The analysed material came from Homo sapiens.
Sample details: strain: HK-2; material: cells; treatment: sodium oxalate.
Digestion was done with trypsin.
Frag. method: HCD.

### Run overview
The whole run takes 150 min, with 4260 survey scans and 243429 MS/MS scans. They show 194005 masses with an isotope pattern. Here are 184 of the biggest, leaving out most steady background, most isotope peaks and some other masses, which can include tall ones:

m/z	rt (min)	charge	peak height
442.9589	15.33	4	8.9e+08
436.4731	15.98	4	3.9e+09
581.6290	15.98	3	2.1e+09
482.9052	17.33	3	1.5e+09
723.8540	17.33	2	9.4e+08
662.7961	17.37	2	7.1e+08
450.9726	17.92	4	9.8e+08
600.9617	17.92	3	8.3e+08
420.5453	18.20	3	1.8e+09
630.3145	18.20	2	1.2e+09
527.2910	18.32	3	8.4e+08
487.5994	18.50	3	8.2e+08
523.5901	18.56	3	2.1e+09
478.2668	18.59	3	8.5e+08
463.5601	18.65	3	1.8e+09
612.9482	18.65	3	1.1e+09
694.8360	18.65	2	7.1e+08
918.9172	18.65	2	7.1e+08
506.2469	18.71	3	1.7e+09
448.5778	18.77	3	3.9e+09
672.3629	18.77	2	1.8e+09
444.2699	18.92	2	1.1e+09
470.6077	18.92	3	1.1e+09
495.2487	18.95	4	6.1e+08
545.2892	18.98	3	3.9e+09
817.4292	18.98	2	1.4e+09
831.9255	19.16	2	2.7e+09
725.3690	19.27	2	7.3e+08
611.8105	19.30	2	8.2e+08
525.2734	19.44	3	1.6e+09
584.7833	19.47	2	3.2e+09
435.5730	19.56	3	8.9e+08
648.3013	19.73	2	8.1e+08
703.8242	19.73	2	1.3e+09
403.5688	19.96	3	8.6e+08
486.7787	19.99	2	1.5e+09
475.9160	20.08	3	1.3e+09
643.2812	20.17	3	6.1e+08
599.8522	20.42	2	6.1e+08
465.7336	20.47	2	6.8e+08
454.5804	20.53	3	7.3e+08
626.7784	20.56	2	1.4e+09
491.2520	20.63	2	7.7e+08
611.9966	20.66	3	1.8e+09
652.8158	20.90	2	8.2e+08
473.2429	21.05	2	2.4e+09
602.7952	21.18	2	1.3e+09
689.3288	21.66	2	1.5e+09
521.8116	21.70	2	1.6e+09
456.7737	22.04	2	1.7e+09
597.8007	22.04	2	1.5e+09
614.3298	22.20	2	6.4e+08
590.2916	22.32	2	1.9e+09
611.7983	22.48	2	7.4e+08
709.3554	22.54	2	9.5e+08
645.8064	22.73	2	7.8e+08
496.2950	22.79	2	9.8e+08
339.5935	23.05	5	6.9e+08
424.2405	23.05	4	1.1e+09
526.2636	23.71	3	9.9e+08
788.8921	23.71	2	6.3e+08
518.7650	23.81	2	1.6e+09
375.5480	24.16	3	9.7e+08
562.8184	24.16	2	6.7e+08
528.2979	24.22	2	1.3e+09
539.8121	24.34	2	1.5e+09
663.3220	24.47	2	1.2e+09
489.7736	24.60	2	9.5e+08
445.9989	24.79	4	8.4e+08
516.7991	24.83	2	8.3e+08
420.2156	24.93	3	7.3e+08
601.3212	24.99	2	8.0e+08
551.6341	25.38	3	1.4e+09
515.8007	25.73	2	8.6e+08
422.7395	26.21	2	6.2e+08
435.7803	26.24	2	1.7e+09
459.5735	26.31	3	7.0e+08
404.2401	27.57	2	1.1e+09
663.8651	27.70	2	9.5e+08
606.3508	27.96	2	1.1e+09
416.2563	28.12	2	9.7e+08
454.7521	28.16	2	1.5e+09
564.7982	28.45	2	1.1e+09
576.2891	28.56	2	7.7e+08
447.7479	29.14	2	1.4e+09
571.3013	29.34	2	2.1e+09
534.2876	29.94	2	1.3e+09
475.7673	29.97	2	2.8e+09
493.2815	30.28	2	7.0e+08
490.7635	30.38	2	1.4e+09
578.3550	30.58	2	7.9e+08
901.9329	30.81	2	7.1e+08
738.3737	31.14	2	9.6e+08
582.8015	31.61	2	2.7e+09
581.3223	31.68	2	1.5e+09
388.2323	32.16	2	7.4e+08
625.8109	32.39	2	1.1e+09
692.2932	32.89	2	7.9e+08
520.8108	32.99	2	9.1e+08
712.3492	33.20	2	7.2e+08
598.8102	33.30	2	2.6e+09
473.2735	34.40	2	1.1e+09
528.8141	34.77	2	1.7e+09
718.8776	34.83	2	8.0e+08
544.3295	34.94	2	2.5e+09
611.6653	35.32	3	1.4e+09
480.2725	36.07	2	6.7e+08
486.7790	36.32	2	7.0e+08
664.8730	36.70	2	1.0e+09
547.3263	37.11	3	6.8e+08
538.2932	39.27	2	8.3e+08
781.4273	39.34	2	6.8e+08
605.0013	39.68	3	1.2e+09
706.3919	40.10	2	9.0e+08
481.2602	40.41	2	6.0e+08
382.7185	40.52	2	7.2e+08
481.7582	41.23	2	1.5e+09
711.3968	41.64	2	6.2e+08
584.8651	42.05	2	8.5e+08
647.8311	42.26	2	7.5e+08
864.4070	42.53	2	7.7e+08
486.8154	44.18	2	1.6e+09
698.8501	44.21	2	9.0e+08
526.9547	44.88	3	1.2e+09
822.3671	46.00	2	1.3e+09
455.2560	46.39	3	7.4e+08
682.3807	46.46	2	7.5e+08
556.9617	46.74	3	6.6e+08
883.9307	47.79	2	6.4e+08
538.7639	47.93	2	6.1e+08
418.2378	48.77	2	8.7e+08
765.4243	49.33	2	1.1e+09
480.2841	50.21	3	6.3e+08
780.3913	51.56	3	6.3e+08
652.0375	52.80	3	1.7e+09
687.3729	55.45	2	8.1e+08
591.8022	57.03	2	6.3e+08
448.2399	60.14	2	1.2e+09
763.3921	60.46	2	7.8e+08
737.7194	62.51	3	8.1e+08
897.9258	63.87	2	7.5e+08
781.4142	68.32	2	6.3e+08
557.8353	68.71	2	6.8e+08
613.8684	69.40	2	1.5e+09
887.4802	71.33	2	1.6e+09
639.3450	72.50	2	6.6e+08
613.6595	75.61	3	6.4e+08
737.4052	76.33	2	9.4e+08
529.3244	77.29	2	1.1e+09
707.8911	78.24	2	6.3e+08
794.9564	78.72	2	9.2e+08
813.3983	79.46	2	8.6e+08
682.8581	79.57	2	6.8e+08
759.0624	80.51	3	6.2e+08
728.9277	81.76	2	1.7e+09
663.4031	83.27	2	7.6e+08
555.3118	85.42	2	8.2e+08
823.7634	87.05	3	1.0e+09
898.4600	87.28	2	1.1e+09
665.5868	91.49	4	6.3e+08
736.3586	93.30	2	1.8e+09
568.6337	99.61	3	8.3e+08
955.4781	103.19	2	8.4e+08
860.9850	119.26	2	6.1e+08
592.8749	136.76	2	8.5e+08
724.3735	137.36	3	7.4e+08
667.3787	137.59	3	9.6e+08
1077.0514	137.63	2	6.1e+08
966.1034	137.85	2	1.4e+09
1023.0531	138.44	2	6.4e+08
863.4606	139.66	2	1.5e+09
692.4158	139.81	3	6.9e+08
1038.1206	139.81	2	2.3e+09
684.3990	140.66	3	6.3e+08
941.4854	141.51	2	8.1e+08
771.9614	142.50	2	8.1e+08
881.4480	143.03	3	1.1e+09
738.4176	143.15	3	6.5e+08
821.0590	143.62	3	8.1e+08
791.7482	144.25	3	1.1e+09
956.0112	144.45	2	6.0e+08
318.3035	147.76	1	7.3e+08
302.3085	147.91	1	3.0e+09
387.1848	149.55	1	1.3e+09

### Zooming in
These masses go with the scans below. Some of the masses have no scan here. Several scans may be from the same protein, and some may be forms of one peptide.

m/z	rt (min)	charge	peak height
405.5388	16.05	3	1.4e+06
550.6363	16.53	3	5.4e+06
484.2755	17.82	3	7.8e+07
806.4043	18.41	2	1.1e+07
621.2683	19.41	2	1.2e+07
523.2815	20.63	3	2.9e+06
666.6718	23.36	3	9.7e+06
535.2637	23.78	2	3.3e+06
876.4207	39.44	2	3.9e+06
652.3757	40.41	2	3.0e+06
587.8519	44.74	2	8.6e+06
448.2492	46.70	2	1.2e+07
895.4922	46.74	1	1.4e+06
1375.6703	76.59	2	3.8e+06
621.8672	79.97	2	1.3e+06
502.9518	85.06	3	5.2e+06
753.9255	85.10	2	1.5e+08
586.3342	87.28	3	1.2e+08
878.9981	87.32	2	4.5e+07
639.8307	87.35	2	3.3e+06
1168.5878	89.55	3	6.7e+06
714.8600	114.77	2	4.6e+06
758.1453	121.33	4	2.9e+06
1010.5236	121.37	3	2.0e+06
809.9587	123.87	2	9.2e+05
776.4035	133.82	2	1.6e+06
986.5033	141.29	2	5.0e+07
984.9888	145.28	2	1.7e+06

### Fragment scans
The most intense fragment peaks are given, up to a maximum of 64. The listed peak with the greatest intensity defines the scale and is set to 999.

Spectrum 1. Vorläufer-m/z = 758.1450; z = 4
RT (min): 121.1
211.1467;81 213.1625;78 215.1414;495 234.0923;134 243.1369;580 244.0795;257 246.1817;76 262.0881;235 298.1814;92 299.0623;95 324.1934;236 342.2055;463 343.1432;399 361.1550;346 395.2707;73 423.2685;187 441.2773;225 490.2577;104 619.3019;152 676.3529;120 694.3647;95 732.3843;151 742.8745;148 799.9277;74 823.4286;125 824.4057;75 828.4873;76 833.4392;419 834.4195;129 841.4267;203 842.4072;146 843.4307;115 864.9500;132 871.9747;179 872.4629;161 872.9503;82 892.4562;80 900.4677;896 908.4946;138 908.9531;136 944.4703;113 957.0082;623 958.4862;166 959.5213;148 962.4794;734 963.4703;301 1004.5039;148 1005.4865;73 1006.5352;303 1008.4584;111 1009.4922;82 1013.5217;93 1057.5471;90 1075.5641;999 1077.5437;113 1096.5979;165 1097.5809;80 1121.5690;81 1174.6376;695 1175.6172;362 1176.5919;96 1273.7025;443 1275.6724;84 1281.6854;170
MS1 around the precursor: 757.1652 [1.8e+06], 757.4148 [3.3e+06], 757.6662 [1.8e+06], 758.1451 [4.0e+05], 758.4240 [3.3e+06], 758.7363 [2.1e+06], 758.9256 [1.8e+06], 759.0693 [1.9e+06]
Marked peaks: y2 at 246.1817, y14 2+ at 864.9500, y17 2+ at 1013.5217, b6 at 694.3647, b7 at 841.4267, y17-H2O 2+ at 1004.5039, b6-H2O at 676.3529, b7-H2O at 823.4286, b7-NH3 at 824.4057
Top candidate: NHVLETFYPISPIIDLHEC(cam)NIYDVK
Probability: 60%
Protein: Large ribosomal subunit protein mL37 (MRPL37, Q9BZE1), if the peptide is right

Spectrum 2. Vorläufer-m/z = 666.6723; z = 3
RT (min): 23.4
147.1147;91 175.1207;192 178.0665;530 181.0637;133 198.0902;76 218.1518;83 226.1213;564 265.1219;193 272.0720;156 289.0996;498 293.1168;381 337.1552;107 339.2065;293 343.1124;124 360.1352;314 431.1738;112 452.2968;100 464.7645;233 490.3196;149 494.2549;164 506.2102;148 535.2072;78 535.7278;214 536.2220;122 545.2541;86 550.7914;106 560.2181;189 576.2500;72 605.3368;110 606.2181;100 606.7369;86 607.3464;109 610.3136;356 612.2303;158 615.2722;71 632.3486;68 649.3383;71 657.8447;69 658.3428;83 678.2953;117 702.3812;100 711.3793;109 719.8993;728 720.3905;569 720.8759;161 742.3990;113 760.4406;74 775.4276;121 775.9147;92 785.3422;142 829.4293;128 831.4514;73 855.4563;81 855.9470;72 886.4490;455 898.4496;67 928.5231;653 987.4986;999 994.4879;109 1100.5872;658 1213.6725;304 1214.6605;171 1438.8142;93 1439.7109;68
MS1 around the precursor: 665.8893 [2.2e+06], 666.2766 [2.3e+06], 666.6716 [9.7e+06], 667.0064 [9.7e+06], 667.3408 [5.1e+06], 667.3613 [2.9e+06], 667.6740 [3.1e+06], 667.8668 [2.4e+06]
Marked peaks: y1 at 175.1207, y5 at 605.3368, y6 at 742.3990, y7 at 829.4293, y8 at 886.4490, y9 at 987.4986, y9 2+ at 494.2549, y10 at 1100.5872, y10 2+ at 550.7914, y11 at 1213.6725, y11 2+ at 607.3464, y13 2+ at 719.8993, y16 2+ at 855.4563, b2 at 289.0996, b3 at 360.1352, b4 at 431.1738, b5 at 560.2181, b7 at 785.3422, y13-NH3 2+ at 711.3793, y14-H2O 2+ at 775.4276, y14-NH3 2+ at 775.9147, b2-NH3 at 272.0720, b3-NH3 at 343.1124, b9-NH3 at 994.4879, int(PQ) at 226.1213, int(PQI) at 339.2065
Top candidate: C(cam)QAAEPQIITGSHDTTIR
Probability: 99%
Protein: Pleiotropic regulator 1 (PLRG1, O43660)

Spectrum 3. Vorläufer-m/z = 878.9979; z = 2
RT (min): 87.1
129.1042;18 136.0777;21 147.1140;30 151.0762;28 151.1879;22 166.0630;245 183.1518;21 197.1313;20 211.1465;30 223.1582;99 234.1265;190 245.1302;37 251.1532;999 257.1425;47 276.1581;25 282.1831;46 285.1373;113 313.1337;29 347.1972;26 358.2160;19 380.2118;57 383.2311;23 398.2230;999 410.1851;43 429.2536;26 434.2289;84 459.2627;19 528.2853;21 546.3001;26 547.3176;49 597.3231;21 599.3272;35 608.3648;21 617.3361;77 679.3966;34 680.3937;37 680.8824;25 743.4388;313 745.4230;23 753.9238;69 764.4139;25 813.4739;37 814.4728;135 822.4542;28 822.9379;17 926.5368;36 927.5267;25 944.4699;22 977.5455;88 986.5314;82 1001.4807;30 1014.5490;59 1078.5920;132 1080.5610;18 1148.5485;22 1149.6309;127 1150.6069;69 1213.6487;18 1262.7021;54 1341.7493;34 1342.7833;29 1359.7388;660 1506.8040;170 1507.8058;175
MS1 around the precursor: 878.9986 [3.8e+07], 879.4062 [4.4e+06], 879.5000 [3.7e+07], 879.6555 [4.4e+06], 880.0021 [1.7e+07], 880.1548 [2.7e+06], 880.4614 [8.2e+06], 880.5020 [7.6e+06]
Marked peaks: y1 at 147.1140, y2 at 276.1581, y3 at 347.1972, y4 at 434.2289, y5 at 547.3176, y7 at 743.4388, y8 at 814.4728, y9 at 977.5455, y10 at 1078.5920, y11 at 1149.6309, y12 at 1262.7021, y13 2+ at 680.3937, y14 2+ at 753.9238, y15 2+ at 822.4542, b2 at 251.1532, b3 at 398.2230, b5 at 608.3648, b6 at 679.3966, b9 at 1014.5490, y1-H2O at 129.1042, y13-H2O at 1341.7493, b3-H2O at 380.2118, a2 at 223.1582, int(PL-CO) at 183.1518, int(PV) at 197.1313, int(PL) at 211.1465, int(FP) at 245.1302, int(HF-CO) at 257.1425, int(PLA) at 282.1831, int(HF) at 285.1373, int(FPL) at 358.2160, int(PLAT) at 383.2311, int(FPLA) at 429.2536, int(PLATY) at 546.3001, int(PLATYA) at 617.3361, imm. Y at 136.0777
Top candidate: IHFPLATYAPVISAEK
Probability: 99%
Protein: Tubulin alpha-1B chain (TUBA1B, P68363) (or a close relative)

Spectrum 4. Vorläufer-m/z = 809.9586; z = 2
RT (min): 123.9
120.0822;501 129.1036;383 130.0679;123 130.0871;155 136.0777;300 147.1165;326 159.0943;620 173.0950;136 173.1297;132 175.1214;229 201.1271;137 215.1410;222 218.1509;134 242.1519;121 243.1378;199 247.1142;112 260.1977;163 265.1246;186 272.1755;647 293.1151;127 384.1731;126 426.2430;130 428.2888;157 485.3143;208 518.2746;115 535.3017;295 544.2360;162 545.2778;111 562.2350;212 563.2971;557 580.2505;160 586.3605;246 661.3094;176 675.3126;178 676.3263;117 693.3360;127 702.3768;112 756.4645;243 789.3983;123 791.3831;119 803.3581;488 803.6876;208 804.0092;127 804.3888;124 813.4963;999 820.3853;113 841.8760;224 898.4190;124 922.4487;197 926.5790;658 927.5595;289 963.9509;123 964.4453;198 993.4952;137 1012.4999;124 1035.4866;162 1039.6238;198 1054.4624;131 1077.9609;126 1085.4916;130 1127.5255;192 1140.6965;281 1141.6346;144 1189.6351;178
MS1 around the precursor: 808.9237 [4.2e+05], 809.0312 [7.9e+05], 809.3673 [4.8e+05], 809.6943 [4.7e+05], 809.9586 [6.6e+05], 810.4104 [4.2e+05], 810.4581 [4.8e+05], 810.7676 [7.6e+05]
Marked peaks: y1 at 147.1165, y2 at 218.1509, y4 at 428.2888, y5 at 485.3143, y6 at 586.3605, y8 at 756.4645, y9 at 813.4963, y10 at 926.5790, y12 at 1140.6965, b2 at 293.1151, b4 at 580.2505, b5 at 693.3360, y1-H2O at 129.1036, y1-NH3 at 130.0871, y2-NH3 at 201.1271, b4-H2O at 562.2350, b5-H2O at 675.3126, a2 at 265.1246, imm. Y at 136.0777, imm. W at 159.0943
Top candidate: EYWTLIGGITGPIAK
Probability: 99%
Protein: Protein S100-A16 (S100A16, Q96FQ6)

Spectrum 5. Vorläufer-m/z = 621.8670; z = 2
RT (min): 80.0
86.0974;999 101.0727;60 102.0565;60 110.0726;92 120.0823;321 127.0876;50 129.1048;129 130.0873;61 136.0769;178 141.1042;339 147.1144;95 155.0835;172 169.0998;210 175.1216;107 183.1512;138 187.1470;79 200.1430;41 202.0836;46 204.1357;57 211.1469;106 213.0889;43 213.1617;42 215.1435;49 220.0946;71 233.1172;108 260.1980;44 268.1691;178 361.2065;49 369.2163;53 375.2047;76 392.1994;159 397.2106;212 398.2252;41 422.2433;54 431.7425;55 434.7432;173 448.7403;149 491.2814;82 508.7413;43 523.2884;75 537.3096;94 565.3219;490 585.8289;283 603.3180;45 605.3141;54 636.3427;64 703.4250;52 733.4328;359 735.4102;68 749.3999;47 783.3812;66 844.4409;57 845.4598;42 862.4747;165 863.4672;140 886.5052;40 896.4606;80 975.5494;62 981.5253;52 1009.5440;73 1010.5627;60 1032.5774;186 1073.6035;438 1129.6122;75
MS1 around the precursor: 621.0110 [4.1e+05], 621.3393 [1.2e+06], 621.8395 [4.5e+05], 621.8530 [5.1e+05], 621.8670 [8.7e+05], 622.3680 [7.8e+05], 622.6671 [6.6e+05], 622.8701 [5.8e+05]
Marked peaks: y1 at 147.1144, y2 at 204.1357, y4 at 422.2433, y5 at 523.2884, y7 at 733.4328, y8 at 862.4747, y8 2+ at 431.7425, y9 at 975.5494, y10 at 1032.5774, y11 at 1129.6122, y11 2+ at 565.3219, b2 at 211.1469, b3 at 268.1691, y1-H2O at 129.1048, y1-NH3 at 130.0873, y8-NH3 at 845.4598, a2 at 183.1512, int(PG-CO) at 127.0876, int(PG) at 155.0835, int(PGLE) at 397.2106, imm. L/I at 86.0974, imm. E at 102.0565, imm. F at 120.0823
Top candidate: IPGLEPITFAGK
Probability: 99%
Protein: Large ribosomal subunit protein mL37 (MRPL37, Q9BZE1)

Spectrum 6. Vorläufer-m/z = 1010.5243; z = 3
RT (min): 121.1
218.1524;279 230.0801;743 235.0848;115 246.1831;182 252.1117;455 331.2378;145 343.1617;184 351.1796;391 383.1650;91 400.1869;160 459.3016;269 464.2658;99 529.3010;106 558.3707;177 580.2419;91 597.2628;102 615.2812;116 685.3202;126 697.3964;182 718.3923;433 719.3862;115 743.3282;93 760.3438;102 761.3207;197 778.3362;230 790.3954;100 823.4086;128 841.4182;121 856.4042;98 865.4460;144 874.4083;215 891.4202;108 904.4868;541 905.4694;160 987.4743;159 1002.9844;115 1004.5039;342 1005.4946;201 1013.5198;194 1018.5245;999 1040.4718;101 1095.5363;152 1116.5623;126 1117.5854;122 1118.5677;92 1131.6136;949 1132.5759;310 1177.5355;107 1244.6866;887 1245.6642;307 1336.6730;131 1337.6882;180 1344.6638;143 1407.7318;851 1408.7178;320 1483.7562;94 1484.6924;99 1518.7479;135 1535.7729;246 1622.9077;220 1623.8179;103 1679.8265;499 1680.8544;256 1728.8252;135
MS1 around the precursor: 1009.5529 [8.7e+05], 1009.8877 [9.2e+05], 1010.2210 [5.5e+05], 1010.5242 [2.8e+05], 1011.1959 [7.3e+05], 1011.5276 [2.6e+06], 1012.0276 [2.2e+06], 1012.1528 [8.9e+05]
Marked peaks: y2 at 246.1831, y8 at 1040.4718, y9 at 1177.5355, y12 at 1518.7479, y17 2+ at 1013.5198, b2 at 252.1117, b3 at 351.1796, b4 at 464.2658, b7 at 841.4182, b2-NH3 at 235.0848, b7-H2O at 823.4086, b8-NH3 at 987.4743, precursor-H2O 3+ at 1004.5039
Top candidate: NHVLETFYPISPIIDLHEC(cam)NIYDVK
Probability: 90%
Protein: Large ribosomal subunit protein mL37 (MRPL37, Q9BZE1)
Probably mixed in: DNIGSQYLLNWC(cam)VQIAK, 2+, precursor 1011.52. Ions: y2 at 218.1524, b2 at 230.0801, y3 at 331.2378, b3 at 343.1617, b4 at 400.1869, b6 at 615.2812, y6 at 718.3923, b7 at 778.3362, b8 at 891.4202, y8 at 1018.5245, y10 at 1244.6866

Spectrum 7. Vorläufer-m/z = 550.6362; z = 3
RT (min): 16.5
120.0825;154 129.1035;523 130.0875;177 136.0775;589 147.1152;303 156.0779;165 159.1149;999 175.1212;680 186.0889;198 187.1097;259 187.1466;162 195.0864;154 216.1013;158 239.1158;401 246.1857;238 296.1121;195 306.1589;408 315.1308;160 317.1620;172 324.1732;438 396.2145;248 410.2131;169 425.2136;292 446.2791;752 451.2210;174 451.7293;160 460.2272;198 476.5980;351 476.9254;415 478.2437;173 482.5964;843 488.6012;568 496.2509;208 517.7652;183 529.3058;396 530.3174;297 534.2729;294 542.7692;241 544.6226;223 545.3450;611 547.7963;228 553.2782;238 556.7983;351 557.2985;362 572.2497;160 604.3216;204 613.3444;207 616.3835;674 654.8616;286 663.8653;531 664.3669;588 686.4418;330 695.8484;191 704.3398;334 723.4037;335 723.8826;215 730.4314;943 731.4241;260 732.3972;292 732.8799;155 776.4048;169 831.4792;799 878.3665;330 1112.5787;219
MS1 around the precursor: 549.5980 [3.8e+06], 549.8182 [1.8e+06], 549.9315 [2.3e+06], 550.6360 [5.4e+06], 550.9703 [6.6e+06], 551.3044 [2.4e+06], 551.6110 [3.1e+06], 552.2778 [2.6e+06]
Marked peaks: y1 at 175.1212, y4 at 446.2791, y5 at 545.3450, y6 at 616.3835, y7 at 730.4314, y8 at 831.4792, y11 at 1112.5787, y11 2+ at 556.7983, y12 2+ at 613.3444, y13 2+ at 663.8653, y14 2+ at 732.3972, y14 3+ at 488.6012, b2 at 187.1097, b3 at 324.1732, b4 at 425.2136, b8 2+ at 410.2131, b10 2+ at 517.7652, b11 2+ at 553.2782, y11-H2O 2+ at 547.7963, y13-H2O 2+ at 654.8616, y14-NH3 2+ at 723.8826, b3-H2O at 306.1589, b9-H2O 2+ at 451.7293, a2 at 159.1149, precursor-H2O 3+ at 544.6226, int(NA) at 186.0889, int(TN) at 216.1013, int(HT) at 239.1158, y11 2+ isotope at 557.2985, y13 2+ isotope at 664.3669
Top candidate: SVHTLSGHTNAVATVR
Probability: 99%
Protein: Pleiotropic regulator 1 (PLRG1, O43660)

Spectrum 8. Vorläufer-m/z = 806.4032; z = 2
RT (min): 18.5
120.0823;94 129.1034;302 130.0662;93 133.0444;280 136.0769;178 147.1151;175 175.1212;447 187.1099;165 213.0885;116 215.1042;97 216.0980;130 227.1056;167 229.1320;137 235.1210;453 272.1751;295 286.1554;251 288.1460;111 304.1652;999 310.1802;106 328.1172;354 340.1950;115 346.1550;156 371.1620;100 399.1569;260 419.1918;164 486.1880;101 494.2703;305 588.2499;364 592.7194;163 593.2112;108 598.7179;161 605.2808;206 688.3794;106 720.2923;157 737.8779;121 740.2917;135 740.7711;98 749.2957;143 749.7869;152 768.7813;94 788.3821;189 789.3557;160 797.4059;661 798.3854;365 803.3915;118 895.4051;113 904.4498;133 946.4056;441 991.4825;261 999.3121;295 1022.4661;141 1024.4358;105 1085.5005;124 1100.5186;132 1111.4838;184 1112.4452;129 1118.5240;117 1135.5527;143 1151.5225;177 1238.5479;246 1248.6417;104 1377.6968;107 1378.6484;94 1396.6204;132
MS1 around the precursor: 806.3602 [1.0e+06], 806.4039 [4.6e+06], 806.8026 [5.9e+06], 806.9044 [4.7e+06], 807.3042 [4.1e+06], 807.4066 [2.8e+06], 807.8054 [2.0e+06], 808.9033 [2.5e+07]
Marked peaks: y1 at 147.1151, y2 at 310.1802, y4 at 494.2703, y9 at 1022.4661, y10 at 1135.5527, y11 at 1248.6417, y12 at 1377.6968, y13 2+ at 737.8779, b2 at 235.1210, b10 at 1118.5240, y1-H2O at 129.1034, b3-H2O at 346.1550, b10-H2O at 1100.5186, precursor-H2O 2+ at 797.4059, imm. Y at 136.0769
Top candidate: HPEIINENGNPSYK
Probability: 99%
Protein: Thioredoxin domain-containing protein 12 (TXNDC12, O95881)

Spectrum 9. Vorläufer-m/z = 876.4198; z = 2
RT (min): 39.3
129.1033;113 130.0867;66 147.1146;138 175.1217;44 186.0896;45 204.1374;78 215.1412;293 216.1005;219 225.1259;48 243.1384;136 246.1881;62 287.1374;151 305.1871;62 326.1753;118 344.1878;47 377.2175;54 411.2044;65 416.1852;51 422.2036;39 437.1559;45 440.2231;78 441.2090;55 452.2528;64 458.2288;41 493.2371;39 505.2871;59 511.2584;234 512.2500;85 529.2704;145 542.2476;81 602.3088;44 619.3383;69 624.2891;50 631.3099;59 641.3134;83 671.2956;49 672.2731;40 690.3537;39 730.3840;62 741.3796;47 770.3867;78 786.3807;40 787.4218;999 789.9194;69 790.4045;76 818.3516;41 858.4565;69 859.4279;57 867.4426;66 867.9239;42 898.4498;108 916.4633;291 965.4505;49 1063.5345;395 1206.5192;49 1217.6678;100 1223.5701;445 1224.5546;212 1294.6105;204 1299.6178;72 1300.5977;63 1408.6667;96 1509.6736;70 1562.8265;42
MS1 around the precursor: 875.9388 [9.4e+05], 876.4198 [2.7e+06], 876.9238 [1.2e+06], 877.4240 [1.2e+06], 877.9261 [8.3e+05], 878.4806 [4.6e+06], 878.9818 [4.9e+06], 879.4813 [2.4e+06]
Marked peaks: y1 at 147.1146, y2 at 246.1881, y4 at 505.2871, y5 at 619.3383, y7 at 787.4218, y8 at 916.4633, y9 at 1063.5345, y10 at 1223.5701, y11 at 1294.6105, y12 at 1408.6667, y13 at 1509.6736, b2 at 243.1384, b3 at 344.1878, b4 at 458.2288, b5 at 529.2704, y1-H2O at 129.1033, y1-NH3 at 130.0867, y5-NH3 at 602.3088, y7-NH3 at 770.3867, y8-H2O at 898.4498, y10-NH3 at 1206.5192, b2-H2O at 225.1259, b3-H2O at 326.1753, b4-H2O at 440.2231, b4-NH3 at 441.2090, b5-H2O at 511.2584, b5-NH3 at 512.2500, b6-H2O at 671.2956, b6-NH3 at 672.2731, b7-H2O at 818.3516, a2 at 215.1412, int(NA) at 186.0896, int(TN) at 216.1005, int(TNA) at 287.1374, int(PANQ) at 411.2044, int(C(cam)FE) at 437.1559, int(PANQM) at 542.2476, int(PANQMV) at 641.3134
Top candidate: EITNAC(cam)FEPANQMVK
Probability: 99%
Protein: Tubulin alpha-1B chain (TUBA1B, P68363) (or a close relative)

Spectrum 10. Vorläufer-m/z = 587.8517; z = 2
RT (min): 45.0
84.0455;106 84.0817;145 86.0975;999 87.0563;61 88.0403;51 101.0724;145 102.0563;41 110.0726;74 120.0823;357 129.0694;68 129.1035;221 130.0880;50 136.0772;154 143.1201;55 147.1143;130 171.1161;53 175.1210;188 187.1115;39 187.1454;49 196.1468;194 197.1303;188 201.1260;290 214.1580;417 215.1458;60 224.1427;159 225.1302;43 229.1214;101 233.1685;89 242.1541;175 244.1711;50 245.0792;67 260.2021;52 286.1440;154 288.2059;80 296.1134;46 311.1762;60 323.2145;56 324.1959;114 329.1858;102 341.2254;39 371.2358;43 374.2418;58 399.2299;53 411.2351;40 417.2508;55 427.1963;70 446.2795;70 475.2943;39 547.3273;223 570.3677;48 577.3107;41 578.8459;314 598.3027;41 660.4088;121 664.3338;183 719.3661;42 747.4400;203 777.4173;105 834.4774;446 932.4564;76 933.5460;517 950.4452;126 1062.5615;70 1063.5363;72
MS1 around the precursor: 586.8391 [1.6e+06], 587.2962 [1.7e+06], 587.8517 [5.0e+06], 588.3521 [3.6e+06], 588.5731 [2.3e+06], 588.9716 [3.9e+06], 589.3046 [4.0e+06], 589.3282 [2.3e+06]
Marked peaks: y1 at 175.1210, y2 at 288.2059, y4 at 446.2795, y5 at 547.3273, y6 at 660.4088, y7 at 747.4400, y8 at 834.4774, y9 at 933.5460, b2 at 242.1541, b3 at 341.2254, b2-H2O at 224.1427, b2-NH3 at 225.1302, b3-H2O at 323.2145, b3-NH3 at 324.1959, b4-NH3 at 411.2351, a1 at 101.0724, a2 at 214.1580, precursor-H2O 2+ at 578.8459, int(VS) at 187.1115, int(SI) at 201.1260, imm. Q-NH3 at 84.0455, imm. L/I at 86.0975
Top candidate: QIVSSITASLR
Probability: 99%
Protein: Tubulin alpha-1B chain (TUBA1B, P68363) (or a close relative)

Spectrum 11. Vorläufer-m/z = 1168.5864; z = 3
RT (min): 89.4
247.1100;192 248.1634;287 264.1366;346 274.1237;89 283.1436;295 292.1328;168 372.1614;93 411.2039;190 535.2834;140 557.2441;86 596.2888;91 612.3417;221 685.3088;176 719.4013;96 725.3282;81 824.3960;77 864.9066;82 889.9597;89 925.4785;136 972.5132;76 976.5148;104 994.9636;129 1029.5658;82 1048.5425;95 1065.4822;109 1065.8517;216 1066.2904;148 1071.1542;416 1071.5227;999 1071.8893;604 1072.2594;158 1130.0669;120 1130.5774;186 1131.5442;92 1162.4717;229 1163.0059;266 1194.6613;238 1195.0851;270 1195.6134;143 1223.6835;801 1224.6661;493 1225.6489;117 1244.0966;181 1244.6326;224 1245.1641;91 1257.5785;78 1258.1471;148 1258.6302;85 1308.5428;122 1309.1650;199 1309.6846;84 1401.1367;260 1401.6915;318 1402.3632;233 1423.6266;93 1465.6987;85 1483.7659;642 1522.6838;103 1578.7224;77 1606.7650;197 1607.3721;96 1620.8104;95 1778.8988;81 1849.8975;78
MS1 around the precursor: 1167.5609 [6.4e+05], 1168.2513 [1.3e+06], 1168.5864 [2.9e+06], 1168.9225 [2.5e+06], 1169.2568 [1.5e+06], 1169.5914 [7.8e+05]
Marked peaks: y2 at 248.1634, y7 at 719.4013, y11 at 1029.5658, y13 at 1223.6835, y13 2+ at 612.3417, y15 at 1483.7659, y16 at 1620.8104, y18 at 1778.8988, y18 2+ at 889.9597, y19 2+ at 925.4785, y21 2+ at 1048.5425, y22 2+ at 1130.0669, b2 at 292.1328, b2-H2O at 274.1237, b3-NH3 at 372.1614, b5-NH3 at 557.2441, b23-NH3 2+ at 1257.5785, a2 at 264.1366, y22 2+ isotope at 1130.5774
Top candidate: QYPANQGQEVEYFVAGTHPYPPGPGVALTADTK selected as M+1
Probability: 40%
Close rivals: QYPANQGQ(deam)EVEYFVAGTHPYPPGPGVALTADTK, 10%
Either deamidation, or the instrument picked a heavier isotope.
Protein: Pleiotropic regulator 1 (PLRG1, O43660), if the peptide is right

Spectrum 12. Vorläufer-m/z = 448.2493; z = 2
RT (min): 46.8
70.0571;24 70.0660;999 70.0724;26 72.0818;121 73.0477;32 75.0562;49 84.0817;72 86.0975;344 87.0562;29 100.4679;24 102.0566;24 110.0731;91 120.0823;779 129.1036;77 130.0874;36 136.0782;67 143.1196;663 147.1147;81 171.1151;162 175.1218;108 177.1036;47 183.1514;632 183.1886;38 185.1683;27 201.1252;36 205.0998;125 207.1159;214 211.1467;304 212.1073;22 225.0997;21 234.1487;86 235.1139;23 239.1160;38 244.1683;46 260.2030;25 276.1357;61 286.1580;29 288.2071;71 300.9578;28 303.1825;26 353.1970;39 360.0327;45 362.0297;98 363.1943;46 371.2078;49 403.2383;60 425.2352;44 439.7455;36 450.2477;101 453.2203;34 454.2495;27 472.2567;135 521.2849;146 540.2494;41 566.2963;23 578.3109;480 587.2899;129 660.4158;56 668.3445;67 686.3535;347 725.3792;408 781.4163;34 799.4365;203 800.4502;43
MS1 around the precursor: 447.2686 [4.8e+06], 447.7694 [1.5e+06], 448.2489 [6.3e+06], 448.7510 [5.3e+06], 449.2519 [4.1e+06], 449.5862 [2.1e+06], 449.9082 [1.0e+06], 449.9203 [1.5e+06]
Marked peaks: y1 at 175.1218, y2 at 303.1825, y3 at 450.2477, y4 at 521.2849, y5 at 578.3109, y6 at 725.3792, y6 2+ at 363.1943, b2 at 171.1151, y2-NH3 at 286.1580, a2 at 143.1196, int(FGA) at 276.1357, imm. L/I at 86.0975, imm. F at 120.0823
Top candidate: GIFGAFQR
Probability: 99%
Protein: ATP synthase F(0) complex subunit f, mitochondrial (ATP5MF, P56134)

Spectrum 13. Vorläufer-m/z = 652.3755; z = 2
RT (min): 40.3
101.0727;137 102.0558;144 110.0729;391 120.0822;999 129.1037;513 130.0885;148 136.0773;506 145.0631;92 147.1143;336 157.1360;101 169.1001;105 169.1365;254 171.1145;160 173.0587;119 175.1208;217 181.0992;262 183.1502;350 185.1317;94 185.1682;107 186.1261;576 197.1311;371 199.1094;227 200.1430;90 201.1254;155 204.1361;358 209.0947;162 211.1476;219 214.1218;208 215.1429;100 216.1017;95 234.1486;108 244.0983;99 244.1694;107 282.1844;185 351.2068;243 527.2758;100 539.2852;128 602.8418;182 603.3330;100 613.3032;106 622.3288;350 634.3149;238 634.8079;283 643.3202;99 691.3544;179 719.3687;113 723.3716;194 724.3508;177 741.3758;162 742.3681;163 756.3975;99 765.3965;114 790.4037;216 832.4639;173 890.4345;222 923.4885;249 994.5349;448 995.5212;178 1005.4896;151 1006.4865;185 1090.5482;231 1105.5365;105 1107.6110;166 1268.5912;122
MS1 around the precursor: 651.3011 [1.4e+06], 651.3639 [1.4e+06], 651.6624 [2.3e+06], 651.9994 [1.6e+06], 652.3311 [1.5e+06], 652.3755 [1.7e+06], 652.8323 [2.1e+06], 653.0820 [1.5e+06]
Marked peaks: y1 at 147.1143, y2 at 234.1486, y5 at 622.3288, y6 at 723.3716, y8 at 923.4885, y9 at 994.5349, y10 at 1107.6110, y11 2+ at 602.8418, b2 at 197.1311, y1-H2O at 129.1037, y1-NH3 at 130.0885, a2 at 169.1365, int(PIA) at 282.1844, imm. Q at 101.0727, imm. Y at 136.0773
Top candidate: VPIASLTPYQSK
Probability: 99%
Protein: Replication protein A 70 kDa DNA-binding subunit (RPA1, P27694)

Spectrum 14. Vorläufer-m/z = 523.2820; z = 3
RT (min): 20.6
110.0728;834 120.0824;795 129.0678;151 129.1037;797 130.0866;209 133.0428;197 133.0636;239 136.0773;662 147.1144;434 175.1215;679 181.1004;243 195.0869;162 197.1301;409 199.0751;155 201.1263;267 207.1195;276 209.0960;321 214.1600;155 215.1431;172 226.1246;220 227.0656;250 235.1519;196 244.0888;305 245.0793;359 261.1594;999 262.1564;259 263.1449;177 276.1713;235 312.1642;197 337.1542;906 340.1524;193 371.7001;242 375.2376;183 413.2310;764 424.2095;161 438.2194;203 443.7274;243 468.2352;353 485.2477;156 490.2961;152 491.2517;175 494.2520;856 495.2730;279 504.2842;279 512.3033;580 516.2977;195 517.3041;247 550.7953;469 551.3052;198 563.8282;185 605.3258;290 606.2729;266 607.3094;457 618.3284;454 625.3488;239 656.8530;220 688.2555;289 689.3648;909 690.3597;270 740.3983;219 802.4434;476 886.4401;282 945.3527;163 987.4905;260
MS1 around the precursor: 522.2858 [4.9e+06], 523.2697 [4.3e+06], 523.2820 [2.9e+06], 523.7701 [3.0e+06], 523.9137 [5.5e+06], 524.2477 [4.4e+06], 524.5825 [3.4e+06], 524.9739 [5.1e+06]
Compared with scan 2, this peptide measures about 430.17 Da lighter. The peaks in common include that scan's y1, y5, y8, y9, y9 2+ and y10 2+.
Marked peaks: y1 at 175.1215, y4 at 490.2961, y5 at 605.3258, y6 2+ at 371.7001, y8 at 886.4401, y8 2+ at 443.7274, y9 at 987.4905, y9 2+ at 494.2520, y10 2+ at 550.7953, y9-H2O 2+ at 485.2477, b2-H2O at 209.0960, b3-H2O at 337.1542, imm. H at 110.0728
Top candidate: EPQIITGSHDTTIR
Probability: 99%
Protein: Pleiotropic regulator 1 (PLRG1, O43660)

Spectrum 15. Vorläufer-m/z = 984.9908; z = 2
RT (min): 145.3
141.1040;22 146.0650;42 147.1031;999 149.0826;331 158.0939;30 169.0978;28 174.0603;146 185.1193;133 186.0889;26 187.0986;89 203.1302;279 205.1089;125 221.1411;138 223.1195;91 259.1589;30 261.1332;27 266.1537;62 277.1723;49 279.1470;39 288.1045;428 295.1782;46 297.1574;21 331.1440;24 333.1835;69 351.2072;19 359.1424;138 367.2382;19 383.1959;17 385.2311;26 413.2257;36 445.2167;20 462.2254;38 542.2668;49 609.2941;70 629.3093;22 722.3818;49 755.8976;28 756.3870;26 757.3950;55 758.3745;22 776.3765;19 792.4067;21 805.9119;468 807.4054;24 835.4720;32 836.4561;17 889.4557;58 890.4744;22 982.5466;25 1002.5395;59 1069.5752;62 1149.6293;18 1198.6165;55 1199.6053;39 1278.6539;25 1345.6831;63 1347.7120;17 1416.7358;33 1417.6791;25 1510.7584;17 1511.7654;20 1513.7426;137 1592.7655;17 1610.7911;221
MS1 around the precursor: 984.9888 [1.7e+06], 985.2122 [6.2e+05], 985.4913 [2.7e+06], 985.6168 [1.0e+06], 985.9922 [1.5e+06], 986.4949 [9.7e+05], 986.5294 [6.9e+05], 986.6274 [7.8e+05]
Marked peaks: y3 at 333.1835, y4 at 462.2254, y5 at 609.2941, y6 at 722.3818, y7 at 835.4720, y8 at 982.5466, y9 at 1069.5752, y10 at 1198.6165, y11 at 1345.6831, y12 at 1416.7358, y13 2+ at 757.3950, y14 2+ at 805.9119, b1 at 174.0603, b2 at 288.1045, b3 at 359.1424, y16-H2O 2+ at 889.4557, a1 at 146.0650, a3 at 331.1440, int(APP) at 266.1537, int(PPAF) at 413.2257, int(PAFE) at 445.2167, int(PPAFE) at 542.2668
Top candidate: (ac)-MNAPPAFESFLLFEGEK
Probability: 99%
Protein: DNA-directed RNA polymerase II subunit RPB11-b2 (POLR2J3, Q9H1A7) (or a close relative)

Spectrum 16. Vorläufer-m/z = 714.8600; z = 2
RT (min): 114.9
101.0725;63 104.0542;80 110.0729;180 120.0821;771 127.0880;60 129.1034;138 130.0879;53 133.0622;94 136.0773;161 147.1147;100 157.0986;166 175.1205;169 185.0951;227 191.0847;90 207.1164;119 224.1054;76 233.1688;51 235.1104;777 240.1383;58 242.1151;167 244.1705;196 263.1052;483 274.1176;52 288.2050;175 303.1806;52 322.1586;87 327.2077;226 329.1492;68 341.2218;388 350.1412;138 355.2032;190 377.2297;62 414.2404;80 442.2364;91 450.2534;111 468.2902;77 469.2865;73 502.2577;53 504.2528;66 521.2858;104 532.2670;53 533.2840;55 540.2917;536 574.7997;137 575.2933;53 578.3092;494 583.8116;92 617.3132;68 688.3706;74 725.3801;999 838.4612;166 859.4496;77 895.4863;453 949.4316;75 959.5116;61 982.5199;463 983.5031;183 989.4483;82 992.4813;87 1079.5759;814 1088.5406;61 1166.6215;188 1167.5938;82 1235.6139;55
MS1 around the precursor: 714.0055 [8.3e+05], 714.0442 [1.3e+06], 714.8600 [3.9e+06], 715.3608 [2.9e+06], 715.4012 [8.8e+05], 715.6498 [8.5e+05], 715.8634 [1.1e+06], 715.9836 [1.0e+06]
Compared with scan 12, this peptide measures about 533.22 Da heavier. Recurring here: scan 12's y1, y2, y3, y4, y5 and y6.
Marked peaks: y1 at 175.1205, y2 at 303.1806, y3 at 450.2534, y4 at 521.2858, y5 at 578.3092, y6 at 725.3801, y7 at 838.4612, y8 at 895.4863, y9 at 982.5199, y10 at 1079.5759, y10 2+ at 540.2917, y11 2+ at 583.8116, b2 at 263.1052, b3 at 350.1412, y11-H2O 2+ at 574.7997, y11-NH3 2+ at 575.2933, a2 at 235.1104, int(SP-CO) at 157.0986, int(SP) at 185.0951, int(PSG-H2O) at 224.1054, int(PSG) at 242.1151, int(SPSG) at 329.1492, int(PSGI) at 355.2032, imm. Q at 101.0725, imm. F at 120.0821
Top candidate: DFSPSGIFGAFQR
Probability: 99%
Protein: ATP synthase F(0) complex subunit f, mitochondrial (ATP5MF, P56134)

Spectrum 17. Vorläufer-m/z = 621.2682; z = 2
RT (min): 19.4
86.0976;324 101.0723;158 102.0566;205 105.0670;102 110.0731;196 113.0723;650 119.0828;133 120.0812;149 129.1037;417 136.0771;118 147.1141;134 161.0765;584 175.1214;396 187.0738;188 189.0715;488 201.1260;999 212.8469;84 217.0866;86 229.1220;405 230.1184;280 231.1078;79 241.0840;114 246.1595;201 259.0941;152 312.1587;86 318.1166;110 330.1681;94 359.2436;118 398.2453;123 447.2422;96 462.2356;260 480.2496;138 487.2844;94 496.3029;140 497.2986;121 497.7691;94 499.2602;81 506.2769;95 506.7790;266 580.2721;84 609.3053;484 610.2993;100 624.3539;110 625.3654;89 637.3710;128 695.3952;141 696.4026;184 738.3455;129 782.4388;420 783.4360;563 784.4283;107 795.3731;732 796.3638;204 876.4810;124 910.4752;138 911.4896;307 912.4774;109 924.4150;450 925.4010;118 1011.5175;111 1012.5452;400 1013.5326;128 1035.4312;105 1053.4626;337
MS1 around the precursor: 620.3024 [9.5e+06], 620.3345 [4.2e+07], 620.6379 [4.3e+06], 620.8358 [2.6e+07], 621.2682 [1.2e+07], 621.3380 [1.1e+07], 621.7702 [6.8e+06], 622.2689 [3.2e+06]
Marked peaks: y1 at 175.1214, y2 at 246.1595, y4 at 462.2356, y5 at 609.3053, y6 at 738.3455, y7 at 795.3731, y8 at 924.4150, y9 at 1053.4626, b2 at 189.0715, b3 at 318.1166, a2 at 161.0765, imm. E at 102.0566, imm. F at 120.0812
Top candidate: GMEEGEFSEAR
Probability: 99%
Protein: Tubulin alpha-1B chain (TUBA1B, P68363) (or a close relative)

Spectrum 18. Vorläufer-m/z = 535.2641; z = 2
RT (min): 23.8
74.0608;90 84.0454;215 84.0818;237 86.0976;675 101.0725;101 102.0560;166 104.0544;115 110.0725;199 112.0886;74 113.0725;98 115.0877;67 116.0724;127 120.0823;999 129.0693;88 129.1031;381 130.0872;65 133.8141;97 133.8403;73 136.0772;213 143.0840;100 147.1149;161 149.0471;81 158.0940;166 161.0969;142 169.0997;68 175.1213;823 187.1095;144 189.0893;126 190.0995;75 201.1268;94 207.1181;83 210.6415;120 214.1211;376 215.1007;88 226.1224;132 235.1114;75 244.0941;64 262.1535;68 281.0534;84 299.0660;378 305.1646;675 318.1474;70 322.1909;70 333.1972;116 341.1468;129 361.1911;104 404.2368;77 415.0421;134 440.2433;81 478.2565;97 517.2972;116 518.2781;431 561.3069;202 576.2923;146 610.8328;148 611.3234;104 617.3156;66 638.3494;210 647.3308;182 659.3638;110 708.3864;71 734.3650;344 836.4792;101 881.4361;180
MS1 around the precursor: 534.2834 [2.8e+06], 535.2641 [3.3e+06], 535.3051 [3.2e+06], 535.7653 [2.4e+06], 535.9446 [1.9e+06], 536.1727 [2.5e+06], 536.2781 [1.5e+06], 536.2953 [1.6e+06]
Marked peaks: y1 at 175.1213, y4 at 576.2923, y5 at 647.3308, y6 at 734.3650, y7 at 881.4361, b2 at 189.0893, y1-NH3 at 158.0940, b3-H2O at 318.1474, a2 at 161.0969, imm. T at 74.0608, imm. R-NH3 at 112.0886, imm. F at 120.0823
Top candidate: STFSATWNR
Probability: 99%
Protein: Large ribosomal subunit protein mL37 (MRPL37, Q9BZE1)

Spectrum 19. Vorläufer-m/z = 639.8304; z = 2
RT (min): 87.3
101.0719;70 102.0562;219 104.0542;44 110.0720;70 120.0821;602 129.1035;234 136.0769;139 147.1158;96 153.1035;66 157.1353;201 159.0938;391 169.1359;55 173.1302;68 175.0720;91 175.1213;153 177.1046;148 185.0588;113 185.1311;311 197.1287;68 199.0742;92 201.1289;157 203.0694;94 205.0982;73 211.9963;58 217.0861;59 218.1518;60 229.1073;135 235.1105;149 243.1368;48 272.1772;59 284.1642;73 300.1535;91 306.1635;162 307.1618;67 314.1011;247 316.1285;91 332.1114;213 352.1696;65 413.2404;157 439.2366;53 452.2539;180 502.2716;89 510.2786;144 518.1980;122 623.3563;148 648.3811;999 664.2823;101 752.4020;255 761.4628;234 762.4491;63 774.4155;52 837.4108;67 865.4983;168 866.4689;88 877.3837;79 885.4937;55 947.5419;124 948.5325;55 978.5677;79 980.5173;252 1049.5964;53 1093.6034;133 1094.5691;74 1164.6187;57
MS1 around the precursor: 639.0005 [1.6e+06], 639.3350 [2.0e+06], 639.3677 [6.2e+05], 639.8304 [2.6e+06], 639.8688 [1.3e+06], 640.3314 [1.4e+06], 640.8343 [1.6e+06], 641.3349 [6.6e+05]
Marked peaks: y1 at 147.1158, y2 at 218.1518, y4 at 452.2539, y6 at 648.3811, y7 at 761.4628, y8 at 947.5419, b2 at 203.0694, b3 at 332.1114, b4 at 518.1980, y1-H2O at 129.1035, b2-H2O at 185.0588, b3-H2O at 314.1011, a2 at 175.0720, int(PVS) at 284.1642, int(PVSFA) at 502.2716, imm. E at 102.0562, imm. F at 120.0821, imm. W at 159.0938
Top candidate: DSEWIPVSFAK
Probability: 99%
Protein: Amphoterin-induced protein 2 (AMIGO2, Q86SJ2)

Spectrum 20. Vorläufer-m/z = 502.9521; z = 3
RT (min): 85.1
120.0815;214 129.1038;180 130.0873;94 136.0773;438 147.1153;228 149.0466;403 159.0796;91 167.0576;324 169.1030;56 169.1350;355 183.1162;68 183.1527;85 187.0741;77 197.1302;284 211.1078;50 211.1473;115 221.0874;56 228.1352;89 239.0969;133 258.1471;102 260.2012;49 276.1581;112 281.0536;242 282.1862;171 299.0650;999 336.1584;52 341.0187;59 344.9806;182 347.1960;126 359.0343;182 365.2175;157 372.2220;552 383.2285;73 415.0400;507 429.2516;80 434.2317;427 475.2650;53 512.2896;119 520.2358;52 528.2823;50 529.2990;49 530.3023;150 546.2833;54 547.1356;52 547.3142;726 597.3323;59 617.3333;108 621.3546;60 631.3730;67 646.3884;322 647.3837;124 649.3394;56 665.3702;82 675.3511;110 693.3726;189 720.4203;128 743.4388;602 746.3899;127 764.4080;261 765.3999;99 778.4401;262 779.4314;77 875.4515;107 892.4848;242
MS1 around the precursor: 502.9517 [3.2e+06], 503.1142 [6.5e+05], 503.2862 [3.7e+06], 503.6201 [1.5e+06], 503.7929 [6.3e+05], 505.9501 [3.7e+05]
Compared with scan 3, the neutral mass is about 250.15 Da lighter. Recurring here: scan 3's y1, y2, y3, y4, y5 and y7. Shifted by that mass: that scan's b6 to 429.2516 (b4 here), b9 to 764.4080 (b7 here).
Marked peaks: y1 at 147.1153, y2 at 276.1581, y3 at 347.1960, y4 at 434.2317, y5 at 547.3142, y6 at 646.3884, y7 at 743.4388, y7 2+ at 372.2220, b4 at 429.2516, b5 at 530.3023, b6 at 693.3726, b7 at 764.4080, y1-H2O at 129.1038, y1-NH3 at 130.0873, y2-H2O at 258.1471, y5-H2O at 529.2990, b5-H2O at 512.2896, b6-H2O at 675.3511, b7-H2O at 746.3899, a6 at 665.3702, int(SA) at 159.0796, int(PV-CO) at 169.1350, int(PL-CO) at 183.1527, int(PV) at 197.1302, int(PL) at 211.1473, int(PLA) at 282.1862, int(ATY) at 336.1584, int(PVISAE) at 597.3323, int(PLATYA) at 617.3333, imm. F at 120.0815, imm. Y at 136.0773
Top candidate: FPLATYAPVISAEK
Probability: 99%
Protein: Tubulin alpha-1B chain (TUBA1B, P68363) (or a close relative)

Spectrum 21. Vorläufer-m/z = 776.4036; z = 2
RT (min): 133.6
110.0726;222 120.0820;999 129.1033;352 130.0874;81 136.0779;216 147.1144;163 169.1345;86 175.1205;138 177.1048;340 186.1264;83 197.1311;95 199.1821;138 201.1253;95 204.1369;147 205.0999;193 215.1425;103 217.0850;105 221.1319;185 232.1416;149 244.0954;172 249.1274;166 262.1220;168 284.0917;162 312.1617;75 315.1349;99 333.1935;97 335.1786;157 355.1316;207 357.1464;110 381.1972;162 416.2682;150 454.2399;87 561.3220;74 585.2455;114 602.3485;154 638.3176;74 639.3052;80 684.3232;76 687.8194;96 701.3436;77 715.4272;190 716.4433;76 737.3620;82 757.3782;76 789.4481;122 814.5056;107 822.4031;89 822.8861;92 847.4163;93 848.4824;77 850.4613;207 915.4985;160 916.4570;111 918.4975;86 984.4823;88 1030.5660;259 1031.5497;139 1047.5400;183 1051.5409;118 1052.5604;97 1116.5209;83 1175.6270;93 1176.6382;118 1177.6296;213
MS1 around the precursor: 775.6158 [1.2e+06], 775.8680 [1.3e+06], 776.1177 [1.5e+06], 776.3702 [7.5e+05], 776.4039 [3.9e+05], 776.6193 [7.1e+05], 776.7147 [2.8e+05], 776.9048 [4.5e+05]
Marked peaks: y1 at 175.1205, y2 at 232.1416, y4 at 416.2682, y5 at 602.3485, y6 at 715.4272, y7 at 814.5056, y9 at 1030.5660, y10 at 1177.6296, b2 at 217.0850, b4-H2O at 357.1464, imm. F at 120.0820
Top candidate: DTGTFDTVLWAIGR
Probability: 99%
Protein: Thioredoxin reductase 2, mitochondrial (TXNRD2, Q9NNW7)

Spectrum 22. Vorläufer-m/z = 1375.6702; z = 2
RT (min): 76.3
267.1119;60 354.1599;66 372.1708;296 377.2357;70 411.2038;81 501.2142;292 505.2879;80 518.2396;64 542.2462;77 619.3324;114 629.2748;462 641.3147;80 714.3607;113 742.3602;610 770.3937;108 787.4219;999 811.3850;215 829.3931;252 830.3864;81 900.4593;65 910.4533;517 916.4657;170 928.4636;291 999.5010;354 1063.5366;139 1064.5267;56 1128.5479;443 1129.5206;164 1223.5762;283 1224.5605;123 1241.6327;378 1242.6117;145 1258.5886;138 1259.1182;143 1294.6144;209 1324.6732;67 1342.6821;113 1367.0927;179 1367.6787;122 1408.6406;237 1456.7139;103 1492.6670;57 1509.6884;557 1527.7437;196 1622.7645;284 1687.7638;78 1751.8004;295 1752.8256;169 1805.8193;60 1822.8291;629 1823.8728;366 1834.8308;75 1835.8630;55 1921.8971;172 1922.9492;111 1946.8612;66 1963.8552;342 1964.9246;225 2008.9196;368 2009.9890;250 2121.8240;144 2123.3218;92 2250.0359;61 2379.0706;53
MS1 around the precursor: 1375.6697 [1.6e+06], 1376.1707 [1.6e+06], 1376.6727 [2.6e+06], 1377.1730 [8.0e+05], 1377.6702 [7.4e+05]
Relative to scan 9, this peptide measures about 998.50 Da heavier. The peaks in common include that scan's y5, y7, y8, y9, y10, y11, y12 and y13. Moved by the same mass: scan 9's b2 to 1241.6327 (b11 here), b3 to 1342.6821 (b12 here), b4 to 1456.7139 (b13 here), b5 to 1527.7437 (b14 here).
Marked peaks: y4 at 505.2879, y5 at 619.3324, y7 at 787.4219, y8 at 916.4657, y9 at 1063.5366, y10 at 1223.5762, y11 at 1294.6144, y12 at 1408.6406, y13 at 1509.6884, y14 at 1622.7645, y15 at 1751.8004, y16 at 1822.8291, y17 at 1921.8971, y18 at 2008.9196, y22 2+ at 1258.5886, b3 at 372.1708, b4 at 501.2142, b5 at 629.2748, b6 at 742.3602, b7 at 829.3931, b8 at 928.4636, b9 at 999.5010, b10 at 1128.5479, b11 at 1241.6327, b12 at 1342.6821, b13 at 1456.7139, b14 at 1527.7437, b15 at 1687.7638, b16 at 1834.8308, b17 at 1963.8552, y7-NH3 at 770.3937, y13-NH3 at 1492.6670, y16-NH3 at 1805.8193, b3-H2O at 354.1599, b7-H2O at 811.3850, b8-H2O at 910.4533, b12-H2O at 1324.6732, b17-NH3 at 1946.8612, a6 at 714.3607, int(HE) at 267.1119, int(PANQ) at 411.2038, int(PANQM) at 542.2462, int(PANQMV) at 641.3147
Top candidate: AYHEQLSVAEITNAC(cam)FEPANQMVK
Probability: 99%
Protein: Tubulin alpha-1B chain (TUBA1B, P68363) (or a close relative)

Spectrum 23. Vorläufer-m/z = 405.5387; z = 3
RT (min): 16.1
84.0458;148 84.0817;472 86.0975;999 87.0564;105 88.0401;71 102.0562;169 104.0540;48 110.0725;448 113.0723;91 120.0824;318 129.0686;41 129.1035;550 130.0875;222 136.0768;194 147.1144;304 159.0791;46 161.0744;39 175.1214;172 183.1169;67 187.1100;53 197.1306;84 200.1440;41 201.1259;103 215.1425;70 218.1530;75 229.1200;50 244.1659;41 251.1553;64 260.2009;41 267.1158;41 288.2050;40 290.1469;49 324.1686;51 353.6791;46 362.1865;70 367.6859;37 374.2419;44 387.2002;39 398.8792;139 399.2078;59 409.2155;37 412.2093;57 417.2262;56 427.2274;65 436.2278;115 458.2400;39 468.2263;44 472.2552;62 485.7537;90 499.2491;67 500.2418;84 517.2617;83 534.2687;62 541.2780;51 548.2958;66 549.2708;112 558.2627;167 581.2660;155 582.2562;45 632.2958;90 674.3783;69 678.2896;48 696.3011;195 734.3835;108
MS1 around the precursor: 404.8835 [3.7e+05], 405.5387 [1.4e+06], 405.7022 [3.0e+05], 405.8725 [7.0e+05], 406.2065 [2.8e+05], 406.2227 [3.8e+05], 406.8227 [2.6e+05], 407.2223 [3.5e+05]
Marked peaks: y1 at 147.1144, y2 at 218.1530, y4 at 374.2419, y5 at 534.2687, y7 at 734.3835, y8 2+ at 436.2278, y10 2+ at 558.2627, b5 at 582.2562, y1-H2O at 129.1035, y1-NH3 at 130.0875, y2-NH3 at 201.1259, y8-H2O 2+ at 427.2274, a2 at 187.1100, imm. E-H2O at 84.0458, imm. K-NH3 at 84.0817, imm. D at 88.0401, imm. E at 102.0562, imm. H at 110.0725
Top candidate: VDEHTVC(cam)GVAK
Probability: 99%
Protein: Thioredoxin reductase 2, mitochondrial (TXNRD2, Q9NNW7)

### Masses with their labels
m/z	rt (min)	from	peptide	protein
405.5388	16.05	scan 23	VDEHTVC(cam)GVAK	TXNRD2
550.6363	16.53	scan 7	SVHTLSGHTNAVATVR	PLRG1
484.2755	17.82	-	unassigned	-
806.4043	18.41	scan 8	HPEIINENGNPSYK	TXNDC12
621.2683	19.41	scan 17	GMEEGEFSEAR	TUBA1B (or a close relative)
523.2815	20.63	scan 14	EPQIITGSHDTTIR	PLRG1
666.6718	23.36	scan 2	C(cam)QAAEPQIITGSHDTTIR	PLRG1
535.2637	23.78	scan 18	STFSATWNR	MRPL37
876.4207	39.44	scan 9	EITNAC(cam)FEPANQMVK	TUBA1B (or a close relative)
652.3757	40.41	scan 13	VPIASLTPYQSK	RPA1
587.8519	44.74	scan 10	QIVSSITASLR	TUBA1B (or a close relative)
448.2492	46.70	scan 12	GIFGAFQR	ATP5MF
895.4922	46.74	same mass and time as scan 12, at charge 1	GIFGAFQR	ATP5MF
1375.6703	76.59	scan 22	AYHEQLSVAEITNAC(cam)FEPANQMVK	TUBA1B (or a close relative)
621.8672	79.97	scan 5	IPGLEPITFAGK	MRPL37
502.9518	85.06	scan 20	FPLATYAPVISAEK	TUBA1B (or a close relative)
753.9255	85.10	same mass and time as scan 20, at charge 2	FPLATYAPVISAEK	TUBA1B (or a close relative)
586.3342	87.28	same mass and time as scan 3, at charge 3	IHFPLATYAPVISAEK	TUBA1B (or a close relative)
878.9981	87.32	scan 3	IHFPLATYAPVISAEK	TUBA1B (or a close relative)
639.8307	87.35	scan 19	DSEWIPVSFAK	AMIGO2
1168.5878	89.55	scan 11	QYPANQGQEVEYFVAGTHPYPPGPGVALTADTK selected as M+1 (only a guess)	PLRG1, if the peptide is right
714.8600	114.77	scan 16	DFSPSGIFGAFQR	ATP5MF
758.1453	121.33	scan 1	NHVLETFYPISPIIDLHEC(cam)NIYDVK (uncertain)	MRPL37, if the peptide is right
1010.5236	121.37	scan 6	NHVLETFYPISPIIDLHEC(cam)NIYDVK	MRPL37
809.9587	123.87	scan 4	EYWTLIGGITGPIAK	S100A16
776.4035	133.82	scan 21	DTGTFDTVLWAIGR	TXNRD2
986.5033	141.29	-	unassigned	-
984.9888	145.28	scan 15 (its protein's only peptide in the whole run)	(ac)-MNAPPAFESFLLFEGEK	POLR2J3 (or a close relative) (rests on one peptide)

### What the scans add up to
- Scans 2, 7 and 14: 3 peptides of Pleiotropic regulator 1 (PLRG1, O43660). These scans cover residues 322-355 of its 514 residues. Scan 11 may belong here too.
- Scans 3, 9, 10, 17, 20 and 22: 6 peptides of Tubulin alpha-1B chain (TUBA1B, P68363). These scans cover residues 233-243, 265-304 and 412-422 of its 451 residues. Each could also come from a close relative.
- Scans 5, 6 and 18: 3 peptides of Large ribosomal subunit protein mL37 (MRPL37, Q9BZE1). These scans cover residues 52-63, 207-215 and 250-274 of its 423 residues. Scan 1 may belong here too.
- Scans 12 and 16: 2 peptides of ATP synthase F(0) complex subunit f, mitochondrial (ATP5MF, P56134). These scans cover residues 34-46 of its 94 residues.
- Scans 21 and 23: 2 peptides of Thioredoxin reductase 2, mitochondrial (TXNRD2, Q9NNW7). These scans cover residues 162-172 and 305-318 of its 524 residues.